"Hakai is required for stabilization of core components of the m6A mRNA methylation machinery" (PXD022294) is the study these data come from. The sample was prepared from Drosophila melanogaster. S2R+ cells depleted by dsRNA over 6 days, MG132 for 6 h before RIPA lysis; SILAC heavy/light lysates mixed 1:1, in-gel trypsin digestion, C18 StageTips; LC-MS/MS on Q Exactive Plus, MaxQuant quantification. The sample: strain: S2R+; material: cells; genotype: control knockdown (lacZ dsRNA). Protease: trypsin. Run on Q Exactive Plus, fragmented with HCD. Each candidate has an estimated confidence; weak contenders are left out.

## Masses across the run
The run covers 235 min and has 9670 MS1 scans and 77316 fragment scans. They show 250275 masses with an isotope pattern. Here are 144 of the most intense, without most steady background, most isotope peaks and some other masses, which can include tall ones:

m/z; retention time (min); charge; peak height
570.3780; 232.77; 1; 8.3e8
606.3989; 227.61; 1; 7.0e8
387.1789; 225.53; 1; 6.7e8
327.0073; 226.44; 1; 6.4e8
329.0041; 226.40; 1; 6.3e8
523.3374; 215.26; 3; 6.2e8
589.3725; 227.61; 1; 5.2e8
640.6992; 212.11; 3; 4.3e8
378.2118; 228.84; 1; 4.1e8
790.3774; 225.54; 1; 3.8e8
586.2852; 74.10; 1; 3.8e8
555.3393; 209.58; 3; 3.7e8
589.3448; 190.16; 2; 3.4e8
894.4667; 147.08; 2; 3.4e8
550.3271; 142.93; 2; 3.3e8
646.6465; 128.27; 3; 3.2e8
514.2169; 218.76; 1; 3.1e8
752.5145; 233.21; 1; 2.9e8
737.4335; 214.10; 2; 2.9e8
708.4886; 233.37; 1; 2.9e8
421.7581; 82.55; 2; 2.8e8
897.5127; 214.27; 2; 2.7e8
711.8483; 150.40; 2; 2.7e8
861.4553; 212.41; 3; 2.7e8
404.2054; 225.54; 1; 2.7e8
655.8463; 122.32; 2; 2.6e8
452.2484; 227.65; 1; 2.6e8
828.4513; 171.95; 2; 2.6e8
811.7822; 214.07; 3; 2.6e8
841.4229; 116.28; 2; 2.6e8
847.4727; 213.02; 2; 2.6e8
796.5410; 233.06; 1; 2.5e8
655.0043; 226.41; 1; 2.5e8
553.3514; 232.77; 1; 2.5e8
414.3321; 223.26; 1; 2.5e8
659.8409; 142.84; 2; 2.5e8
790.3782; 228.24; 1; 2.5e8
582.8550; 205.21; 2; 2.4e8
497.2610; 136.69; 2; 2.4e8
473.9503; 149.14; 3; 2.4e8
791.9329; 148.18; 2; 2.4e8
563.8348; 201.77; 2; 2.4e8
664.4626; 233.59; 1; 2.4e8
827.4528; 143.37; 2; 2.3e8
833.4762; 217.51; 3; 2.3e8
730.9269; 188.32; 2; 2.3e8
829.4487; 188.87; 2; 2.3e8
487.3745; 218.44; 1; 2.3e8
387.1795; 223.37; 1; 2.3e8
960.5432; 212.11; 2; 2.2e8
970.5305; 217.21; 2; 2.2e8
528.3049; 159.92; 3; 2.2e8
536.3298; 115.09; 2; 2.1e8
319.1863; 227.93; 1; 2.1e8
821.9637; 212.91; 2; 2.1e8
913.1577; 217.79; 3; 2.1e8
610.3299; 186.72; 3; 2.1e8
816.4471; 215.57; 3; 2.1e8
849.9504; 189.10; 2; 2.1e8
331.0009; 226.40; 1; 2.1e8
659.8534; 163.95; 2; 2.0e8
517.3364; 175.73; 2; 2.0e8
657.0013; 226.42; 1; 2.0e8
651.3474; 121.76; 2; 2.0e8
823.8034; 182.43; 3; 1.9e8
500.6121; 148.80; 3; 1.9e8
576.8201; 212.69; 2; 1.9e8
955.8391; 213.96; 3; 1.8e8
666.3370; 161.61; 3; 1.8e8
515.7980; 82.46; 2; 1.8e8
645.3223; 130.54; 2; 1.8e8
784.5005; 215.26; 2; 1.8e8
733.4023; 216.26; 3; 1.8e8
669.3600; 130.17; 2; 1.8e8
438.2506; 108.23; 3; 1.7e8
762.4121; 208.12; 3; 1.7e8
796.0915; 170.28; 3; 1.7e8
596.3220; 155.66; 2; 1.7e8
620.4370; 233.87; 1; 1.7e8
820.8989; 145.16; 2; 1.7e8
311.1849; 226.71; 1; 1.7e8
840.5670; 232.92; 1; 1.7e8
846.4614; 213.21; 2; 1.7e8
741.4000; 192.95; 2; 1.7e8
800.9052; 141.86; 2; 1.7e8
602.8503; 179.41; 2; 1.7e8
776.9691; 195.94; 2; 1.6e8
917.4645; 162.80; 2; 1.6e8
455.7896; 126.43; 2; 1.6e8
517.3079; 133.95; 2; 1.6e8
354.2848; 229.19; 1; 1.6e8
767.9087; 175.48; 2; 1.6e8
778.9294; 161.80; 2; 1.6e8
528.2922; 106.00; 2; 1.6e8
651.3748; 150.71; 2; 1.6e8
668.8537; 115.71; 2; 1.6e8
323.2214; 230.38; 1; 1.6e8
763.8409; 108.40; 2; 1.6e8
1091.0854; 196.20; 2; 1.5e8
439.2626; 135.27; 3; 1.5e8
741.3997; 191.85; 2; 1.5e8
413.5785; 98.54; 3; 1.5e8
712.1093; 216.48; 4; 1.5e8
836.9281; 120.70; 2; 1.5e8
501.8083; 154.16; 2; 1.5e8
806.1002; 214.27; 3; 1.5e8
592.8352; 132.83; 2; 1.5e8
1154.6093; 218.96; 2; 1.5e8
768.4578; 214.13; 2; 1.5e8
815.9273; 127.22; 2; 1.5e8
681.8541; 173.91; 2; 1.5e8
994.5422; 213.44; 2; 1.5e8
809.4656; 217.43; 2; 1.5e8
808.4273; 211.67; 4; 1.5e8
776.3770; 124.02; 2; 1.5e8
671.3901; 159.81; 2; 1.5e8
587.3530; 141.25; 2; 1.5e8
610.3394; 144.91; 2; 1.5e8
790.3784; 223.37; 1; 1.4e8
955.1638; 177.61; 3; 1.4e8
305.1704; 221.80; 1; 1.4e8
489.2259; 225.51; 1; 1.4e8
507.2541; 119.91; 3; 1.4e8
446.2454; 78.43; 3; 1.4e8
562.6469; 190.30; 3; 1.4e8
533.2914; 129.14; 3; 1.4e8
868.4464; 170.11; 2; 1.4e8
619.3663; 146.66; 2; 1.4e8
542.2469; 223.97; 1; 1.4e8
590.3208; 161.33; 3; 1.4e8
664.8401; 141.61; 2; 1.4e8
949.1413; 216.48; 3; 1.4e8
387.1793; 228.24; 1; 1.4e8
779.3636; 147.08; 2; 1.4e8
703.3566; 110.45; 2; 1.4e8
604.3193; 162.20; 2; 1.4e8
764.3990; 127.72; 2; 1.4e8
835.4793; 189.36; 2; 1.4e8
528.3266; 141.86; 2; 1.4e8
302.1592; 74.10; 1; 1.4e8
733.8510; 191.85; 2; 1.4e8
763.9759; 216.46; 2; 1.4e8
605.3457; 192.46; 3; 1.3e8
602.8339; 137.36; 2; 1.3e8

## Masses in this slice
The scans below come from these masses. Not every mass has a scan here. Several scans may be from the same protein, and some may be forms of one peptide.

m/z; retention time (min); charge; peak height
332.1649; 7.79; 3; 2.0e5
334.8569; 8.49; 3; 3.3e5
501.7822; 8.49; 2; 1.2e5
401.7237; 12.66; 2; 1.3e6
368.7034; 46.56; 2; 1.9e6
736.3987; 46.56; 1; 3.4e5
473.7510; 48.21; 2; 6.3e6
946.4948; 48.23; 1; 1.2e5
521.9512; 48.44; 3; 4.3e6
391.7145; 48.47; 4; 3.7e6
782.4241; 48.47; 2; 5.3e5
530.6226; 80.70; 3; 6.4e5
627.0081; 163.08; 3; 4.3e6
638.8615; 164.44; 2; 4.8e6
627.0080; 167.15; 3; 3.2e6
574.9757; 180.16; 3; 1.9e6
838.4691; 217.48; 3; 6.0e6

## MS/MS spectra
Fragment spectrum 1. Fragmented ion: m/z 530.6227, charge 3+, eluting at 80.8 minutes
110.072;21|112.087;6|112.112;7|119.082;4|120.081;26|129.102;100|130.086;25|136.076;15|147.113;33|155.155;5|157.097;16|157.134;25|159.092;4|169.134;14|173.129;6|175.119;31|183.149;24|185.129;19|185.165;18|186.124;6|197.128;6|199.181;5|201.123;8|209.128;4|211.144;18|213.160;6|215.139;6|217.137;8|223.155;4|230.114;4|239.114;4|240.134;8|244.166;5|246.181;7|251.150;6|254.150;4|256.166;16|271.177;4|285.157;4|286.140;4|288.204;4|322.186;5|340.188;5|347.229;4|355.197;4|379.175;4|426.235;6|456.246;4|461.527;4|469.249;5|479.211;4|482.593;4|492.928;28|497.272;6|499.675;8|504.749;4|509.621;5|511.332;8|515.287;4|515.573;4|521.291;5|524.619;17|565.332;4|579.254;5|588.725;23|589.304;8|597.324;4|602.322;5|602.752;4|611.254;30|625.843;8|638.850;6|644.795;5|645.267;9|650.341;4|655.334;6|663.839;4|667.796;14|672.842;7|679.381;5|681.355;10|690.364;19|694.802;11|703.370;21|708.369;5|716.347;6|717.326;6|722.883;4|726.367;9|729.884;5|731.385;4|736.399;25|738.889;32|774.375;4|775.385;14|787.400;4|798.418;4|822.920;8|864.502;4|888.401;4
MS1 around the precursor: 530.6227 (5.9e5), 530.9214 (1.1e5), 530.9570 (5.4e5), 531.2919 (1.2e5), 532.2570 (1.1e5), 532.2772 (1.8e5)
Top candidate: [Delta:H(2)C(2)]-IAEKEEKGNAFTVK (40%)
Peak annotations: 112.112 = a1, 120.081 = Imm-F, 129.102 = y1-H2O, 130.086 = y1-NH3, 147.113 = y1, 183.149 = a2, 211.144 = b2, 246.181 = y2, 340.188 = b3, 347.229 = y3, 456.246 = b8^2, 497.272 = y9^2, 504.749 = b9-NH3^2, 524.619 = parent-H2O^3, 565.332 = y5, 597.324 = b5, 625.843 = y11^2, 663.839 = b12-H2O^2, 672.842 = b12^2, 679.381 = y6, 681.355 = y12-H2O^2, 690.364 = y12^2, 726.367 = b6, 736.399 = y7, 864.502 = y8

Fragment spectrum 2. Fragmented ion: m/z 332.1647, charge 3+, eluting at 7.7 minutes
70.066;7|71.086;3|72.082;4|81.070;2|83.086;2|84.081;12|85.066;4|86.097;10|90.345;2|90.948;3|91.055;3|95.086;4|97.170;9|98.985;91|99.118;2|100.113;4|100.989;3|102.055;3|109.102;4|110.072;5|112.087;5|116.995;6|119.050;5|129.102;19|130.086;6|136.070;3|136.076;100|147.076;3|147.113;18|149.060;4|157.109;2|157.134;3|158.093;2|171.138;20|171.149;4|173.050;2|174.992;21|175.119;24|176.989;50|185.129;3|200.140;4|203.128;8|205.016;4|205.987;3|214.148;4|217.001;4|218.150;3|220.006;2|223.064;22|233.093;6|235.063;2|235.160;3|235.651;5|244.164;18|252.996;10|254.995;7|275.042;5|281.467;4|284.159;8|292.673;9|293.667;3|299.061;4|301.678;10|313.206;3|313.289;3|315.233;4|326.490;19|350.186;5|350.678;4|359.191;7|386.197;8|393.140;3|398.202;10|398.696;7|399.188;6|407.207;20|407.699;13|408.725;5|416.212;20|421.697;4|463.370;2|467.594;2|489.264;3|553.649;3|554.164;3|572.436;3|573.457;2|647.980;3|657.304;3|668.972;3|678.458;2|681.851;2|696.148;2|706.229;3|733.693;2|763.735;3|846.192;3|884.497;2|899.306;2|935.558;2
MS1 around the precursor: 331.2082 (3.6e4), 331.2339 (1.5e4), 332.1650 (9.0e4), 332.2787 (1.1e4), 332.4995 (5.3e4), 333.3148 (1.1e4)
Top candidate: YNDDRRR (60%)
Peak annotations: 112.087 = Imm-R-NH3, 136.076 = Imm-Y, 157.109 = y1-H2O, 158.093 = y1-NH3, 175.119 = y1, 235.651 = y3-NH3^2, 244.164 = y3^2, 292.673 = y4-H2O^2, 301.678 = y4^2, 326.490 = parent-NH3^3, 350.186 = y5-H2O^2, 350.678 = y5-NH3^2, 359.191 = y5^2, 393.140 = b3, 407.207 = y6-H2O^2, 407.699 = y6-NH3^2, 416.212 = y6^2

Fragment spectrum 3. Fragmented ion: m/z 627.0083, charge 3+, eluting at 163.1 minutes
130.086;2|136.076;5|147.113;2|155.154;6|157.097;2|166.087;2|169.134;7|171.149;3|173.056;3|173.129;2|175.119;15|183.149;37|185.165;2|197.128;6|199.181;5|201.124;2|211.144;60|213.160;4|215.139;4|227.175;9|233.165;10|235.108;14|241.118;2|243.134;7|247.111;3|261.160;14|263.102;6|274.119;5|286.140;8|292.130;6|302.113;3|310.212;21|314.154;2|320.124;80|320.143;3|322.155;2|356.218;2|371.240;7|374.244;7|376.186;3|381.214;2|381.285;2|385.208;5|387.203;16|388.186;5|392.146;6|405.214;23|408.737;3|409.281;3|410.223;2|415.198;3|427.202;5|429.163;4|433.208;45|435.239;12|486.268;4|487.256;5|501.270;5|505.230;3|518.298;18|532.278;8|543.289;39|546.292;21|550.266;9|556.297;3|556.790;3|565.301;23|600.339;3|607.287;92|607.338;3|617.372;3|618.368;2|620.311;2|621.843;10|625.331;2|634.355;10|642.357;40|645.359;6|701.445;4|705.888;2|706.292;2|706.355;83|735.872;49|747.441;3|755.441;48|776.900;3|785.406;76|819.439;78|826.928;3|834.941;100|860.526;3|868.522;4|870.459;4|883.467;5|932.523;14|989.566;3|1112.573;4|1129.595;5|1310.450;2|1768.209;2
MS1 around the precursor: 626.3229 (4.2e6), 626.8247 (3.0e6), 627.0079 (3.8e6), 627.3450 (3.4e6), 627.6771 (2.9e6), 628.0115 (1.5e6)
Top candidate: [Delta:H(2)C(2)]-IAVVC[Nethylmaleimide]IPSEDELKRR (70%)
Peak annotations: 175.119 = y1, 183.149 = a2, 211.144 = b2, 310.212 = b3, 381.285 = a4, 408.737 = y6^2, 409.281 = b4, 427.202 = internal VVC[Nethylmaleimide], 429.163 = internal PSED, 556.297 = y9-H2O^2, 556.790 = y9-NH3^2, 565.301 = y9^2, 621.843 = y10^2, 701.445 = y5, 735.872 = y11^2, 776.900 = y12-NH3^2, 785.406 = y12^2, 834.941 = y13^2, 870.459 = y14^2, 1112.573 = y9-NH3, 1129.595 = y9

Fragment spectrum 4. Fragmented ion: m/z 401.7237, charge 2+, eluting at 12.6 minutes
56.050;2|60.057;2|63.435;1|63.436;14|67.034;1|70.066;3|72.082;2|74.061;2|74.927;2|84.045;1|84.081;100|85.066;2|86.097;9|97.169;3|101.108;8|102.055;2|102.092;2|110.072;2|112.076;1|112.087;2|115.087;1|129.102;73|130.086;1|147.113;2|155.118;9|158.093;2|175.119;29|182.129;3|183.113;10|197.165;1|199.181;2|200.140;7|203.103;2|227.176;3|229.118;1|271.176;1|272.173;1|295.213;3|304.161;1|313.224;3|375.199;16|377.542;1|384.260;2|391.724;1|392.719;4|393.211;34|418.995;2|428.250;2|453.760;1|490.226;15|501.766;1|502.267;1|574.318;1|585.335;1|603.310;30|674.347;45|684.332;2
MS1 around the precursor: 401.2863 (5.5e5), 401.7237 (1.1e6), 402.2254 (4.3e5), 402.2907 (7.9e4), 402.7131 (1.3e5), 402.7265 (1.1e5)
Top candidate: KAIDAER (99%)
Peak annotations: 84.045 = Imm-E-H2O, 84.081 = Imm-K-NH3, 86.097 = Imm-L/I, 101.108 = a1, 102.055 = Imm-E, 112.087 = Imm-R-NH3, 158.093 = y1-NH3, 175.119 = y1, 182.129 = b2-H2O, 183.113 = b2-NH3, 200.140 = b2, 229.118 = internal ID, 295.213 = b3-H2O, 304.161 = y2, 313.224 = b3, 375.199 = y3, 392.719 = parent-H2O^2, 393.211 = parent-NH3^2, 428.250 = b4, 490.226 = y4, 603.310 = y5, 674.347 = y6

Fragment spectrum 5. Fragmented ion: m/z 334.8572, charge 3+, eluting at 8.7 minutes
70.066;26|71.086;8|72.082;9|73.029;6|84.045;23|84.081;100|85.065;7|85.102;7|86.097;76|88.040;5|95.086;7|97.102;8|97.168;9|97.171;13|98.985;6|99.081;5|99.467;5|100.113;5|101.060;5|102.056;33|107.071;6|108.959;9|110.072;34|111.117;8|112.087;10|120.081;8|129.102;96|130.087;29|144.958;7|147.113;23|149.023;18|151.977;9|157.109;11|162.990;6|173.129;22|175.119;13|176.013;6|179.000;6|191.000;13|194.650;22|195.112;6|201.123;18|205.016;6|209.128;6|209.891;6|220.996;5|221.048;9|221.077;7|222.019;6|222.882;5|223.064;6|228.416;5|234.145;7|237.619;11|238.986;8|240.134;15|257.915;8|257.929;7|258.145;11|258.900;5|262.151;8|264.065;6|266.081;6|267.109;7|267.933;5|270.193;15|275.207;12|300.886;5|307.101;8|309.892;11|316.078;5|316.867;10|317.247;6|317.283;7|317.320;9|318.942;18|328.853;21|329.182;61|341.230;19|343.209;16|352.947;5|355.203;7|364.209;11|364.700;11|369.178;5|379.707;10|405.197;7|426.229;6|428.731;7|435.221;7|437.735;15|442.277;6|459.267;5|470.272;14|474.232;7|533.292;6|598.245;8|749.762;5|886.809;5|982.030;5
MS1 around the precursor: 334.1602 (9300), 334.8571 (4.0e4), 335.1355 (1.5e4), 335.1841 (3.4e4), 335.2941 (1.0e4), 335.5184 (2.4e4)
Top candidate: RIAEKEEK (99%)
Peak annotations: 84.045 = Imm-E-H2O, 84.081 = Imm-K-NH3, 86.097 = Imm-L/I, 102.056 = Imm-E, 112.087 = Imm-R-NH3, 129.102 = y1-H2O, 130.087 = y1-NH3, 147.113 = y1, 258.145 = y2-H2O, 270.193 = b2, 328.853 = parent-H2O^3, 329.182 = parent-NH3^3, 341.230 = b3, 355.203 = b6-H2O^2, 364.209 = b6^2, 405.197 = y3, 428.731 = b7^2, 442.277 = a4, 470.272 = b4, 533.292 = y4

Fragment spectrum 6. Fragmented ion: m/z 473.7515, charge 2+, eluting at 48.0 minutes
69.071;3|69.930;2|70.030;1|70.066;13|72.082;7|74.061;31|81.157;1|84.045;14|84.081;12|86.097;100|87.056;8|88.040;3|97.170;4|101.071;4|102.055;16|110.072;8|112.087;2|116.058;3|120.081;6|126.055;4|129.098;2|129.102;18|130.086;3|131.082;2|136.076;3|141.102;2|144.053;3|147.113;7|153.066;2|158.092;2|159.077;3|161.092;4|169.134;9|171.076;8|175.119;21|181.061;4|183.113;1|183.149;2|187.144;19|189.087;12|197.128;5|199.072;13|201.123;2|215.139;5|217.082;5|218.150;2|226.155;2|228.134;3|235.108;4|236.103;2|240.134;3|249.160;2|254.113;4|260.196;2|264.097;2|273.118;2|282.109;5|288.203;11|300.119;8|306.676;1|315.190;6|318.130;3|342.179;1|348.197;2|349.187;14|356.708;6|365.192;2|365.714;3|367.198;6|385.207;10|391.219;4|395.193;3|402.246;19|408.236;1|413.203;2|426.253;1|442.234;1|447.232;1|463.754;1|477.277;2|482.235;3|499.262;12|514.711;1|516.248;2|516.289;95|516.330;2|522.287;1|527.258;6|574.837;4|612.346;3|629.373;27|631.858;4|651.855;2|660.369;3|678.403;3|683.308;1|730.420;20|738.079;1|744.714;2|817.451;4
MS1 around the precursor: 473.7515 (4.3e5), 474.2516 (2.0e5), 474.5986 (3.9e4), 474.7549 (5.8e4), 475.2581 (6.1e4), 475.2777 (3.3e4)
Top candidate: ESTINNLR (99%)
Peak annotations: 74.061 = Imm-T, 84.045 = Imm-E-H2O, 86.097 = Imm-L/I, 87.056 = Imm-N, 102.055 = a1, 112.087 = Imm-R-NH3, 158.092 = y1-NH3, 175.119 = y1, 187.144 = internal TI-CO, 189.087 = a2, 197.128 = internal TI-H2O, 199.072 = b2-H2O, 215.139 = internal TI, 217.082 = b2, 228.134 = internal IN, 288.203 = y2, 300.119 = b3-H2O, 306.676 = y5-NH3^2, 315.190 = y5^2, 318.130 = b3, 342.179 = internal INN, 356.708 = y6-H2O^2, 365.714 = y6^2, 402.246 = y3, 413.203 = b4-H2O, 499.262 = y4-NH3, 516.289 = y4, 612.346 = y5-NH3, 629.373 = y5, 730.420 = y6, 817.451 = y7

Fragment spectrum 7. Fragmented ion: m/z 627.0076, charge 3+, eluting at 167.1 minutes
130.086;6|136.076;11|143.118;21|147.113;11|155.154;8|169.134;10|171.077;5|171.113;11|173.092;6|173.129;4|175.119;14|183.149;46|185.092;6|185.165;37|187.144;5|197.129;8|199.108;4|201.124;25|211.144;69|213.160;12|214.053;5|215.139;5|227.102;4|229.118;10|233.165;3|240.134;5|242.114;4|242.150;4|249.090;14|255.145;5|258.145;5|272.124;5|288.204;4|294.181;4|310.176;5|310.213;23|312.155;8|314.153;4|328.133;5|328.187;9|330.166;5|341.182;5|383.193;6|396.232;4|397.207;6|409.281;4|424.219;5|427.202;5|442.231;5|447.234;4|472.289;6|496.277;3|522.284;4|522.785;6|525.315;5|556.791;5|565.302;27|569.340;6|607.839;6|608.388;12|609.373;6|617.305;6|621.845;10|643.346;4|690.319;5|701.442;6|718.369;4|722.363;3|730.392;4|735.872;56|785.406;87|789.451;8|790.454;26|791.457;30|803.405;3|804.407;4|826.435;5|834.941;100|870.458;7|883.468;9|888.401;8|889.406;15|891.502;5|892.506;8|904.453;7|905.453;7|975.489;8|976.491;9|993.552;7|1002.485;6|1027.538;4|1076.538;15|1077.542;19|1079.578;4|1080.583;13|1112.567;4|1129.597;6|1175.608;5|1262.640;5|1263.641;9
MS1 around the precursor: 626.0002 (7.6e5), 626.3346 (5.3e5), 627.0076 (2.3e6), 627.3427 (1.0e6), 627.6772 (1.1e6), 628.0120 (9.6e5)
Top candidate: [Delta:H(2)C(2)]-IAVVC[Nethylmaleimide]IPSEDELKRR (80%)
Peak annotations: 143.118 = internal AV-CO, 171.113 = internal AV, 175.119 = y1, 183.149 = a2, 185.092 = internal PS, 211.144 = b2, 310.213 = b3, 328.133 = internal VC[Nethylmaleimide], 409.281 = b4, 427.202 = internal VVC[Nethylmaleimide], 556.791 = y9-NH3^2, 565.302 = y9^2, 621.845 = y10^2, 701.442 = y5, 735.872 = y11^2, 785.406 = y12^2, 826.435 = y13-NH3^2, 834.941 = y13^2, 870.458 = y14^2, 1112.567 = y9-NH3, 1129.597 = y9

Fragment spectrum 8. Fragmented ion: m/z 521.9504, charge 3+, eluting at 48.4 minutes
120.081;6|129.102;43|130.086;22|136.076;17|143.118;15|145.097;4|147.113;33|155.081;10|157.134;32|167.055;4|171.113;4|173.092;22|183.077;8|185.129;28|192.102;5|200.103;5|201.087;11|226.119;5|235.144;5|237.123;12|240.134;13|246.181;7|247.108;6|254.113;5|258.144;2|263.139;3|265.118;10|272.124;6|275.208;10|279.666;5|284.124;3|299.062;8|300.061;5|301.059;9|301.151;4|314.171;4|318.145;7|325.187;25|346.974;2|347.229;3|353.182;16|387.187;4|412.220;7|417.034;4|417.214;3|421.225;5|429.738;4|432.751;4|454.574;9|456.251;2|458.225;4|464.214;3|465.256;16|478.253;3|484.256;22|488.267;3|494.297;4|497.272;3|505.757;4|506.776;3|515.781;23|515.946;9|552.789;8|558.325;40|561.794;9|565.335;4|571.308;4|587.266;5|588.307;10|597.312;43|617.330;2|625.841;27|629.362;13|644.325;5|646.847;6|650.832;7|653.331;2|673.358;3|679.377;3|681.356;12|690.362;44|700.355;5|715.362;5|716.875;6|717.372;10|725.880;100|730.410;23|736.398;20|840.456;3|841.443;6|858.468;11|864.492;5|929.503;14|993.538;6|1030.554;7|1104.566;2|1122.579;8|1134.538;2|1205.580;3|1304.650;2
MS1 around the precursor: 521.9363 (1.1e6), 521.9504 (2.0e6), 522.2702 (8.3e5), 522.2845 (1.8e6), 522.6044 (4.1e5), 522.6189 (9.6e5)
Top candidate: IAEKEEKGNAFTVK (99%)
Peak annotations: 120.081 = Imm-F, 129.102 = y1-H2O, 130.086 = y1-NH3, 147.113 = y1, 157.134 = a2, 185.129 = b2, 240.134 = internal EK-H2O, 246.181 = y2, 258.144 = internal EK, 314.171 = b3, 347.229 = y3, 387.187 = internal EKE, 432.751 = y8^2, 458.225 = internal AEKE, 484.256 = y13^3, 488.267 = y9-H2O^2, 494.297 = y4, 497.272 = y9^2, 515.946 = parent-H2O^3, 552.789 = y10-H2O^2, 561.794 = y10^2, 565.335 = y5, 571.308 = b5, 617.330 = y11-NH3^2, 625.841 = y11^2, 650.832 = b12-H2O^2, 679.377 = y6, 681.356 = y12-H2O^2, 690.362 = y12^2, 700.355 = b6, 716.875 = y13-H2O^2, 717.372 = y13-NH3^2, 725.880 = y13^2, 736.398 = y7, 864.492 = y8, 993.538 = y9, 1104.566 = y10-H2O, 1122.579 = y10
Likely co-fragmented peptide: EAAVYTAQTAPGEKK, 3+, precursor 521.94. Ions: 201.087 = b2, 272.124 = b3, 275.208 = y2, 558.325 = y5, 629.362 = y6, 730.410 = y7, 858.468 = y8, 929.503 = y9, 1030.554 = y10

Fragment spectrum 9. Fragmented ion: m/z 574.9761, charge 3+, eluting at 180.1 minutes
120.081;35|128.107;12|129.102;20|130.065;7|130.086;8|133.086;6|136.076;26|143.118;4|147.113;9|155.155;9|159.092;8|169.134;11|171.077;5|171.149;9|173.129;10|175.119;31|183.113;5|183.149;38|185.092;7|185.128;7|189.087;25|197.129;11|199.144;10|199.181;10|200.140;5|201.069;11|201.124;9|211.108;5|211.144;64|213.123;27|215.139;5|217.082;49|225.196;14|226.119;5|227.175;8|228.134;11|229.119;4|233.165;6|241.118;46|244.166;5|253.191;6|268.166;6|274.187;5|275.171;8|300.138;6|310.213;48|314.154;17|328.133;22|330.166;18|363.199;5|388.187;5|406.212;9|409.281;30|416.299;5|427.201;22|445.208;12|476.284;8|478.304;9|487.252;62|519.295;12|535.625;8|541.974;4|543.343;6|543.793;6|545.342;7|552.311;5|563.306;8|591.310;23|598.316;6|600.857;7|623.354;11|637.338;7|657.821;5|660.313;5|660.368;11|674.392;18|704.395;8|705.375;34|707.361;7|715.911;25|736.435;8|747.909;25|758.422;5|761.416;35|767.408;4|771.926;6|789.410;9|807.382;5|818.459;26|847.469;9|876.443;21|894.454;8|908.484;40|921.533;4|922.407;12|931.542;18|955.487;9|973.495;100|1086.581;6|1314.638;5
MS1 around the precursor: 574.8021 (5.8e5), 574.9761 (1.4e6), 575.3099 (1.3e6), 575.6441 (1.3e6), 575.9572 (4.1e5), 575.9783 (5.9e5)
Top candidate: [Delta:H(2)C(2)]-IAVVC[Nethylmaleimide]IPSEDELKR (85%)
Peak annotations: 175.119 = y1, 183.149 = a2, 200.140 = y3-NH3^2, 211.144 = b2, 310.213 = b3, 409.281 = b4, 416.299 = y3, 427.201 = internal VVC[Nethylmaleimide], 487.252 = y8^2, 543.793 = y9^2, 545.342 = y4, 637.338 = b5, 657.821 = y10^2, 660.368 = y5, 707.361 = y11^2, 789.410 = y6, 847.469 = b7, 876.443 = y7, 955.487 = y8-H2O, 973.495 = y8, 1086.581 = y9, 1314.638 = y10

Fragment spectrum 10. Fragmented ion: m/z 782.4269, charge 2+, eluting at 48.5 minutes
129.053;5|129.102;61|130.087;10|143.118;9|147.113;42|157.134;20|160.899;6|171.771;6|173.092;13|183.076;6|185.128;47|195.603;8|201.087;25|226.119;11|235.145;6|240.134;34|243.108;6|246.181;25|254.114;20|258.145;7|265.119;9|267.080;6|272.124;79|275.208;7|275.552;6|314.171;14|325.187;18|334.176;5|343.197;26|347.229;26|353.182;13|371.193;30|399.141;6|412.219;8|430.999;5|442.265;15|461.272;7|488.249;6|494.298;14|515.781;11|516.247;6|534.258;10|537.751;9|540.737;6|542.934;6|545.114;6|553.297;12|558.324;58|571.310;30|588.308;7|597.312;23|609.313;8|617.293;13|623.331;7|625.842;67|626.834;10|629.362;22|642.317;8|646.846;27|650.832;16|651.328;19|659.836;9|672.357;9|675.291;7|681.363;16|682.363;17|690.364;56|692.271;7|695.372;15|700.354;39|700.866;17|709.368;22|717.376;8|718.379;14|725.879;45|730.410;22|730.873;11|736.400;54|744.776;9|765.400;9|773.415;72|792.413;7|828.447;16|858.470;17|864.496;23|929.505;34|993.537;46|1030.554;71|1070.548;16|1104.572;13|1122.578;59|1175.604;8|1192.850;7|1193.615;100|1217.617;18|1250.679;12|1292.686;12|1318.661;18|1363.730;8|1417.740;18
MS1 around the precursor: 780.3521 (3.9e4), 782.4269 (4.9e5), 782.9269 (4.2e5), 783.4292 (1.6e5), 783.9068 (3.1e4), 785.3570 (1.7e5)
Same neutral mass as scan 8, in a different charge state and at about the same time. Recurring here: scan 8's y4, y7, y8, y9, y10, y11^2, y12^2 and y13^2.
Top candidate: IAEKEEKGNAFTVK (90%)
Peak annotations: 129.102 = y1-H2O, 130.087 = y1-NH3, 147.113 = y1, 157.134 = a2, 185.128 = b2, 240.134 = internal EK-H2O, 243.108 = internal GNA, 246.181 = y2, 258.145 = internal EK, 314.171 = b3, 347.229 = y3, 442.265 = b4, 494.298 = y4, 553.297 = b5-H2O, 571.310 = b5, 609.313 = b11^2, 625.842 = y11^2, 650.832 = b12-H2O^2, 651.328 = b12-NH3^2, 659.836 = b12^2, 672.357 = a6, 681.363 = y12-H2O^2, 690.364 = y12^2, 700.354 = b6, 709.368 = b13^2, 725.879 = y13^2, 736.400 = y7, 773.415 = parent-H2O^2, 828.447 = b7, 864.496 = y8, 993.537 = y9, 1070.548 = b10, 1104.572 = y10-H2O, 1122.578 = y10, 1217.617 = b11, 1250.679 = y11, 1318.661 = b12, 1417.740 = b13
Likely co-fragmented peptide: EAAVYTAQTAPGEKK, 2+, precursor 782.41. Ions: 201.087 = b2, 272.124 = b3, 275.208 = y2, 371.193 = b4, 461.272 = y4, 534.258 = b5, 558.324 = y5, 629.362 = y6, 730.410 = y7, 858.470 = y8, 929.505 = y9, 1030.554 = y10, 1193.615 = y11, 1292.686 = y12, 1363.730 = y13

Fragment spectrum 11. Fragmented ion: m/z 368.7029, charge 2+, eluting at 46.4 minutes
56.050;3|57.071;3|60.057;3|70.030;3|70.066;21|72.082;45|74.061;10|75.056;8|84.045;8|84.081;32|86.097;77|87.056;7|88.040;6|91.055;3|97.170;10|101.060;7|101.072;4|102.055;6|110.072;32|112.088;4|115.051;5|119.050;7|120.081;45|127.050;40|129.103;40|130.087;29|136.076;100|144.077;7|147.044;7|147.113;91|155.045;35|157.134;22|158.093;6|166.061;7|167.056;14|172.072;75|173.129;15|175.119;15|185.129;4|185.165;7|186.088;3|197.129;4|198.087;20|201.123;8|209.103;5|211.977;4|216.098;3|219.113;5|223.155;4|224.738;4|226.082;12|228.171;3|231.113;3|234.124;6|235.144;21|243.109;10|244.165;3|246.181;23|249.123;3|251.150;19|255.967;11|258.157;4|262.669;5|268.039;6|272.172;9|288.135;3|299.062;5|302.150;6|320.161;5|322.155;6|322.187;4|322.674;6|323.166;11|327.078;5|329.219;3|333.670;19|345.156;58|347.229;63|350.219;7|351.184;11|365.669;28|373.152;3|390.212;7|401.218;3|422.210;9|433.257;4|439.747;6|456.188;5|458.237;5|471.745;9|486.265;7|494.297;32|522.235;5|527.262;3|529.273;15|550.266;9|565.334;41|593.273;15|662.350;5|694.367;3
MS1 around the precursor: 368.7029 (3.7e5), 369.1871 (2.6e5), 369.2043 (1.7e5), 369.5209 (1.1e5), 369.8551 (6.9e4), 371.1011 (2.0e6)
Relative to scan 8, this peptide measures about 827.44 Da lighter. Recurring here: scan 8's y1, y2, y3, y4 and y5.
Top candidate: GNAFTVK (99%)
Peak annotations: 72.082 = Imm-V, 74.061 = Imm-T, 84.081 = Imm-K-NH3, 87.056 = Imm-N, 120.081 = Imm-F, 129.103 = y1-H2O, 130.087 = y1-NH3, 144.077 = a2, 147.113 = y1, 155.045 = b2-NH3, 172.072 = b2, 226.082 = b3-NH3, 228.171 = y2-H2O, 243.109 = b3, 246.181 = y2, 302.150 = internal AFT-H2O, 320.161 = internal AFT, 329.219 = y3-H2O, 347.229 = y3, 373.152 = b4-NH3, 494.297 = y4, 565.334 = y5, 662.350 = y6-NH3

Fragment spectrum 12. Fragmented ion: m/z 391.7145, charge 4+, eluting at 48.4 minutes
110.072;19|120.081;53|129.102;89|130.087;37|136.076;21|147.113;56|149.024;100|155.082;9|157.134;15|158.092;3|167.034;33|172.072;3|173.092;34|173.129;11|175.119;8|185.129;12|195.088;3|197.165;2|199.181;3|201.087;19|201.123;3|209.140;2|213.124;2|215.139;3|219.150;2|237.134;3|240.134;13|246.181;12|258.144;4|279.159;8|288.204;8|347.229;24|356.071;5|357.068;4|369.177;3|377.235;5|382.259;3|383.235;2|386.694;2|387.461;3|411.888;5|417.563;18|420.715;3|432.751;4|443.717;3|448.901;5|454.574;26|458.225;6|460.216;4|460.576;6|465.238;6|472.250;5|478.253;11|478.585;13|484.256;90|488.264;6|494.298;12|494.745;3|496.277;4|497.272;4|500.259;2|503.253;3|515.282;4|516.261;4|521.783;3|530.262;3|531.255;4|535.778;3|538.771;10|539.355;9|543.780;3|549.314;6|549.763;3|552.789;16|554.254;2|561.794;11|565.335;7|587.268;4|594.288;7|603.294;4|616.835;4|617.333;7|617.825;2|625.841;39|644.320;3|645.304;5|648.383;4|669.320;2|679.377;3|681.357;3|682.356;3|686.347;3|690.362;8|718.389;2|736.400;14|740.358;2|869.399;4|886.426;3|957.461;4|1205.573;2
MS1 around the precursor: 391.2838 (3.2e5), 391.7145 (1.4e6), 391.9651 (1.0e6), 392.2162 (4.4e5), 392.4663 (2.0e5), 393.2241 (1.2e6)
The same neutral mass as scan 8, in a different charge state and at about the same time. Shared peaks include that scan's y6, y7, y8^2, y9^2, y10^2, y11^2, y12^2 and y13^3.
Top candidate: IAEKEEKGNAFTVK (99%)
Peak annotations: 120.081 = Imm-F, 129.102 = y1-H2O, 130.087 = y1-NH3, 147.113 = y1, 157.134 = a2, 172.072 = internal GN, 173.092 = internal AE-CO, 173.129 = internal TV-CO, 185.129 = b2, 201.087 = internal AE, 201.123 = internal TV, 213.124 = b4-NH3^2, 240.134 = internal EK-H2O, 246.181 = y2, 258.144 = internal EK, 347.229 = y3, 387.461 = parent-NH3^4, 417.563 = y11^3, 432.751 = y8^2, 458.225 = internal AEKE, 460.576 = y12^3, 484.256 = y13^3, 488.264 = y9-H2O^2, 494.298 = y4, 497.272 = y9^2, 500.259 = b9^2, 515.282 = internal KEEK, 535.778 = b10^2, 552.789 = y10-H2O^2, 561.794 = y10^2, 565.335 = y5, 616.835 = y11-H2O^2, 617.333 = y11-NH3^2, 625.841 = y11^2, 679.377 = y6, 681.357 = y12-H2O^2, 690.362 = y12^2, 718.389 = y7-H2O, 736.400 = y7

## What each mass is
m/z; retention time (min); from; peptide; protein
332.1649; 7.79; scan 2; YNDDRRR (uncertain); Uncharacterized protein, isoform C (E1JGL8), if the peptide is right
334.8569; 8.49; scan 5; RIAEKEEK; Uncharacterized protein, isoform C (E1JGL8)
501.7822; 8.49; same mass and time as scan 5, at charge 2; RIAEKEEK; Uncharacterized protein, isoform C (E1JGL8)
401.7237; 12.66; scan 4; KAIDAER; Uncharacterized protein, isoform C (E1JGL8)
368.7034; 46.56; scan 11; GNAFTVK; Uncharacterized protein, isoform C (E1JGL8)
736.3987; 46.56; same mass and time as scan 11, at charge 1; GNAFTVK; Uncharacterized protein, isoform C (E1JGL8)
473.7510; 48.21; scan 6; ESTINNLR; Uncharacterized protein, isoform C (E1JGL8)
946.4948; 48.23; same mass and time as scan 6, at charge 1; ESTINNLR; Uncharacterized protein, isoform C (E1JGL8)
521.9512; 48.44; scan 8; IAEKEEKGNAFTVK; Uncharacterized protein, isoform C (E1JGL8)
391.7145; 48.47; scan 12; IAEKEEKGNAFTVK; Uncharacterized protein, isoform C (E1JGL8)
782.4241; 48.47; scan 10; IAEKEEKGNAFTVK; Uncharacterized protein, isoform C (E1JGL8)
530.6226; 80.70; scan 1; [Delta:H(2)C(2)]-IAEKEEKGNAFTVK (only a guess); Uncharacterized protein, isoform C (E1JGL8), if the peptide is right
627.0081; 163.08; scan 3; [Delta:H(2)C(2)]-IAVVC[Nethylmaleimide]IPSEDELKRR (uncertain); Uncharacterized protein, isoform C (E1JGL8), if the peptide is right
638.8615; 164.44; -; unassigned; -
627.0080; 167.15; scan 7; [Delta:H(2)C(2)]-IAVVC[Nethylmaleimide]IPSEDELKRR (uncertain); Uncharacterized protein, isoform C (E1JGL8), if the peptide is right
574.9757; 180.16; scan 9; [Delta:H(2)C(2)]-IAVVC[Nethylmaleimide]IPSEDELKR; Uncharacterized protein, isoform C (E1JGL8)
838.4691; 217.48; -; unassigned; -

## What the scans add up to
- Scans 4, 5, 6, 8, 9, 10, 11 and 12: 6 peptides of Uncharacterized protein, isoform C (Dmel\CG30122, E1JGL8). These scans cover residues 813-849 and 888-894 of its 1272 residues. Scans 1, 2, 3 and 7 may belong here too.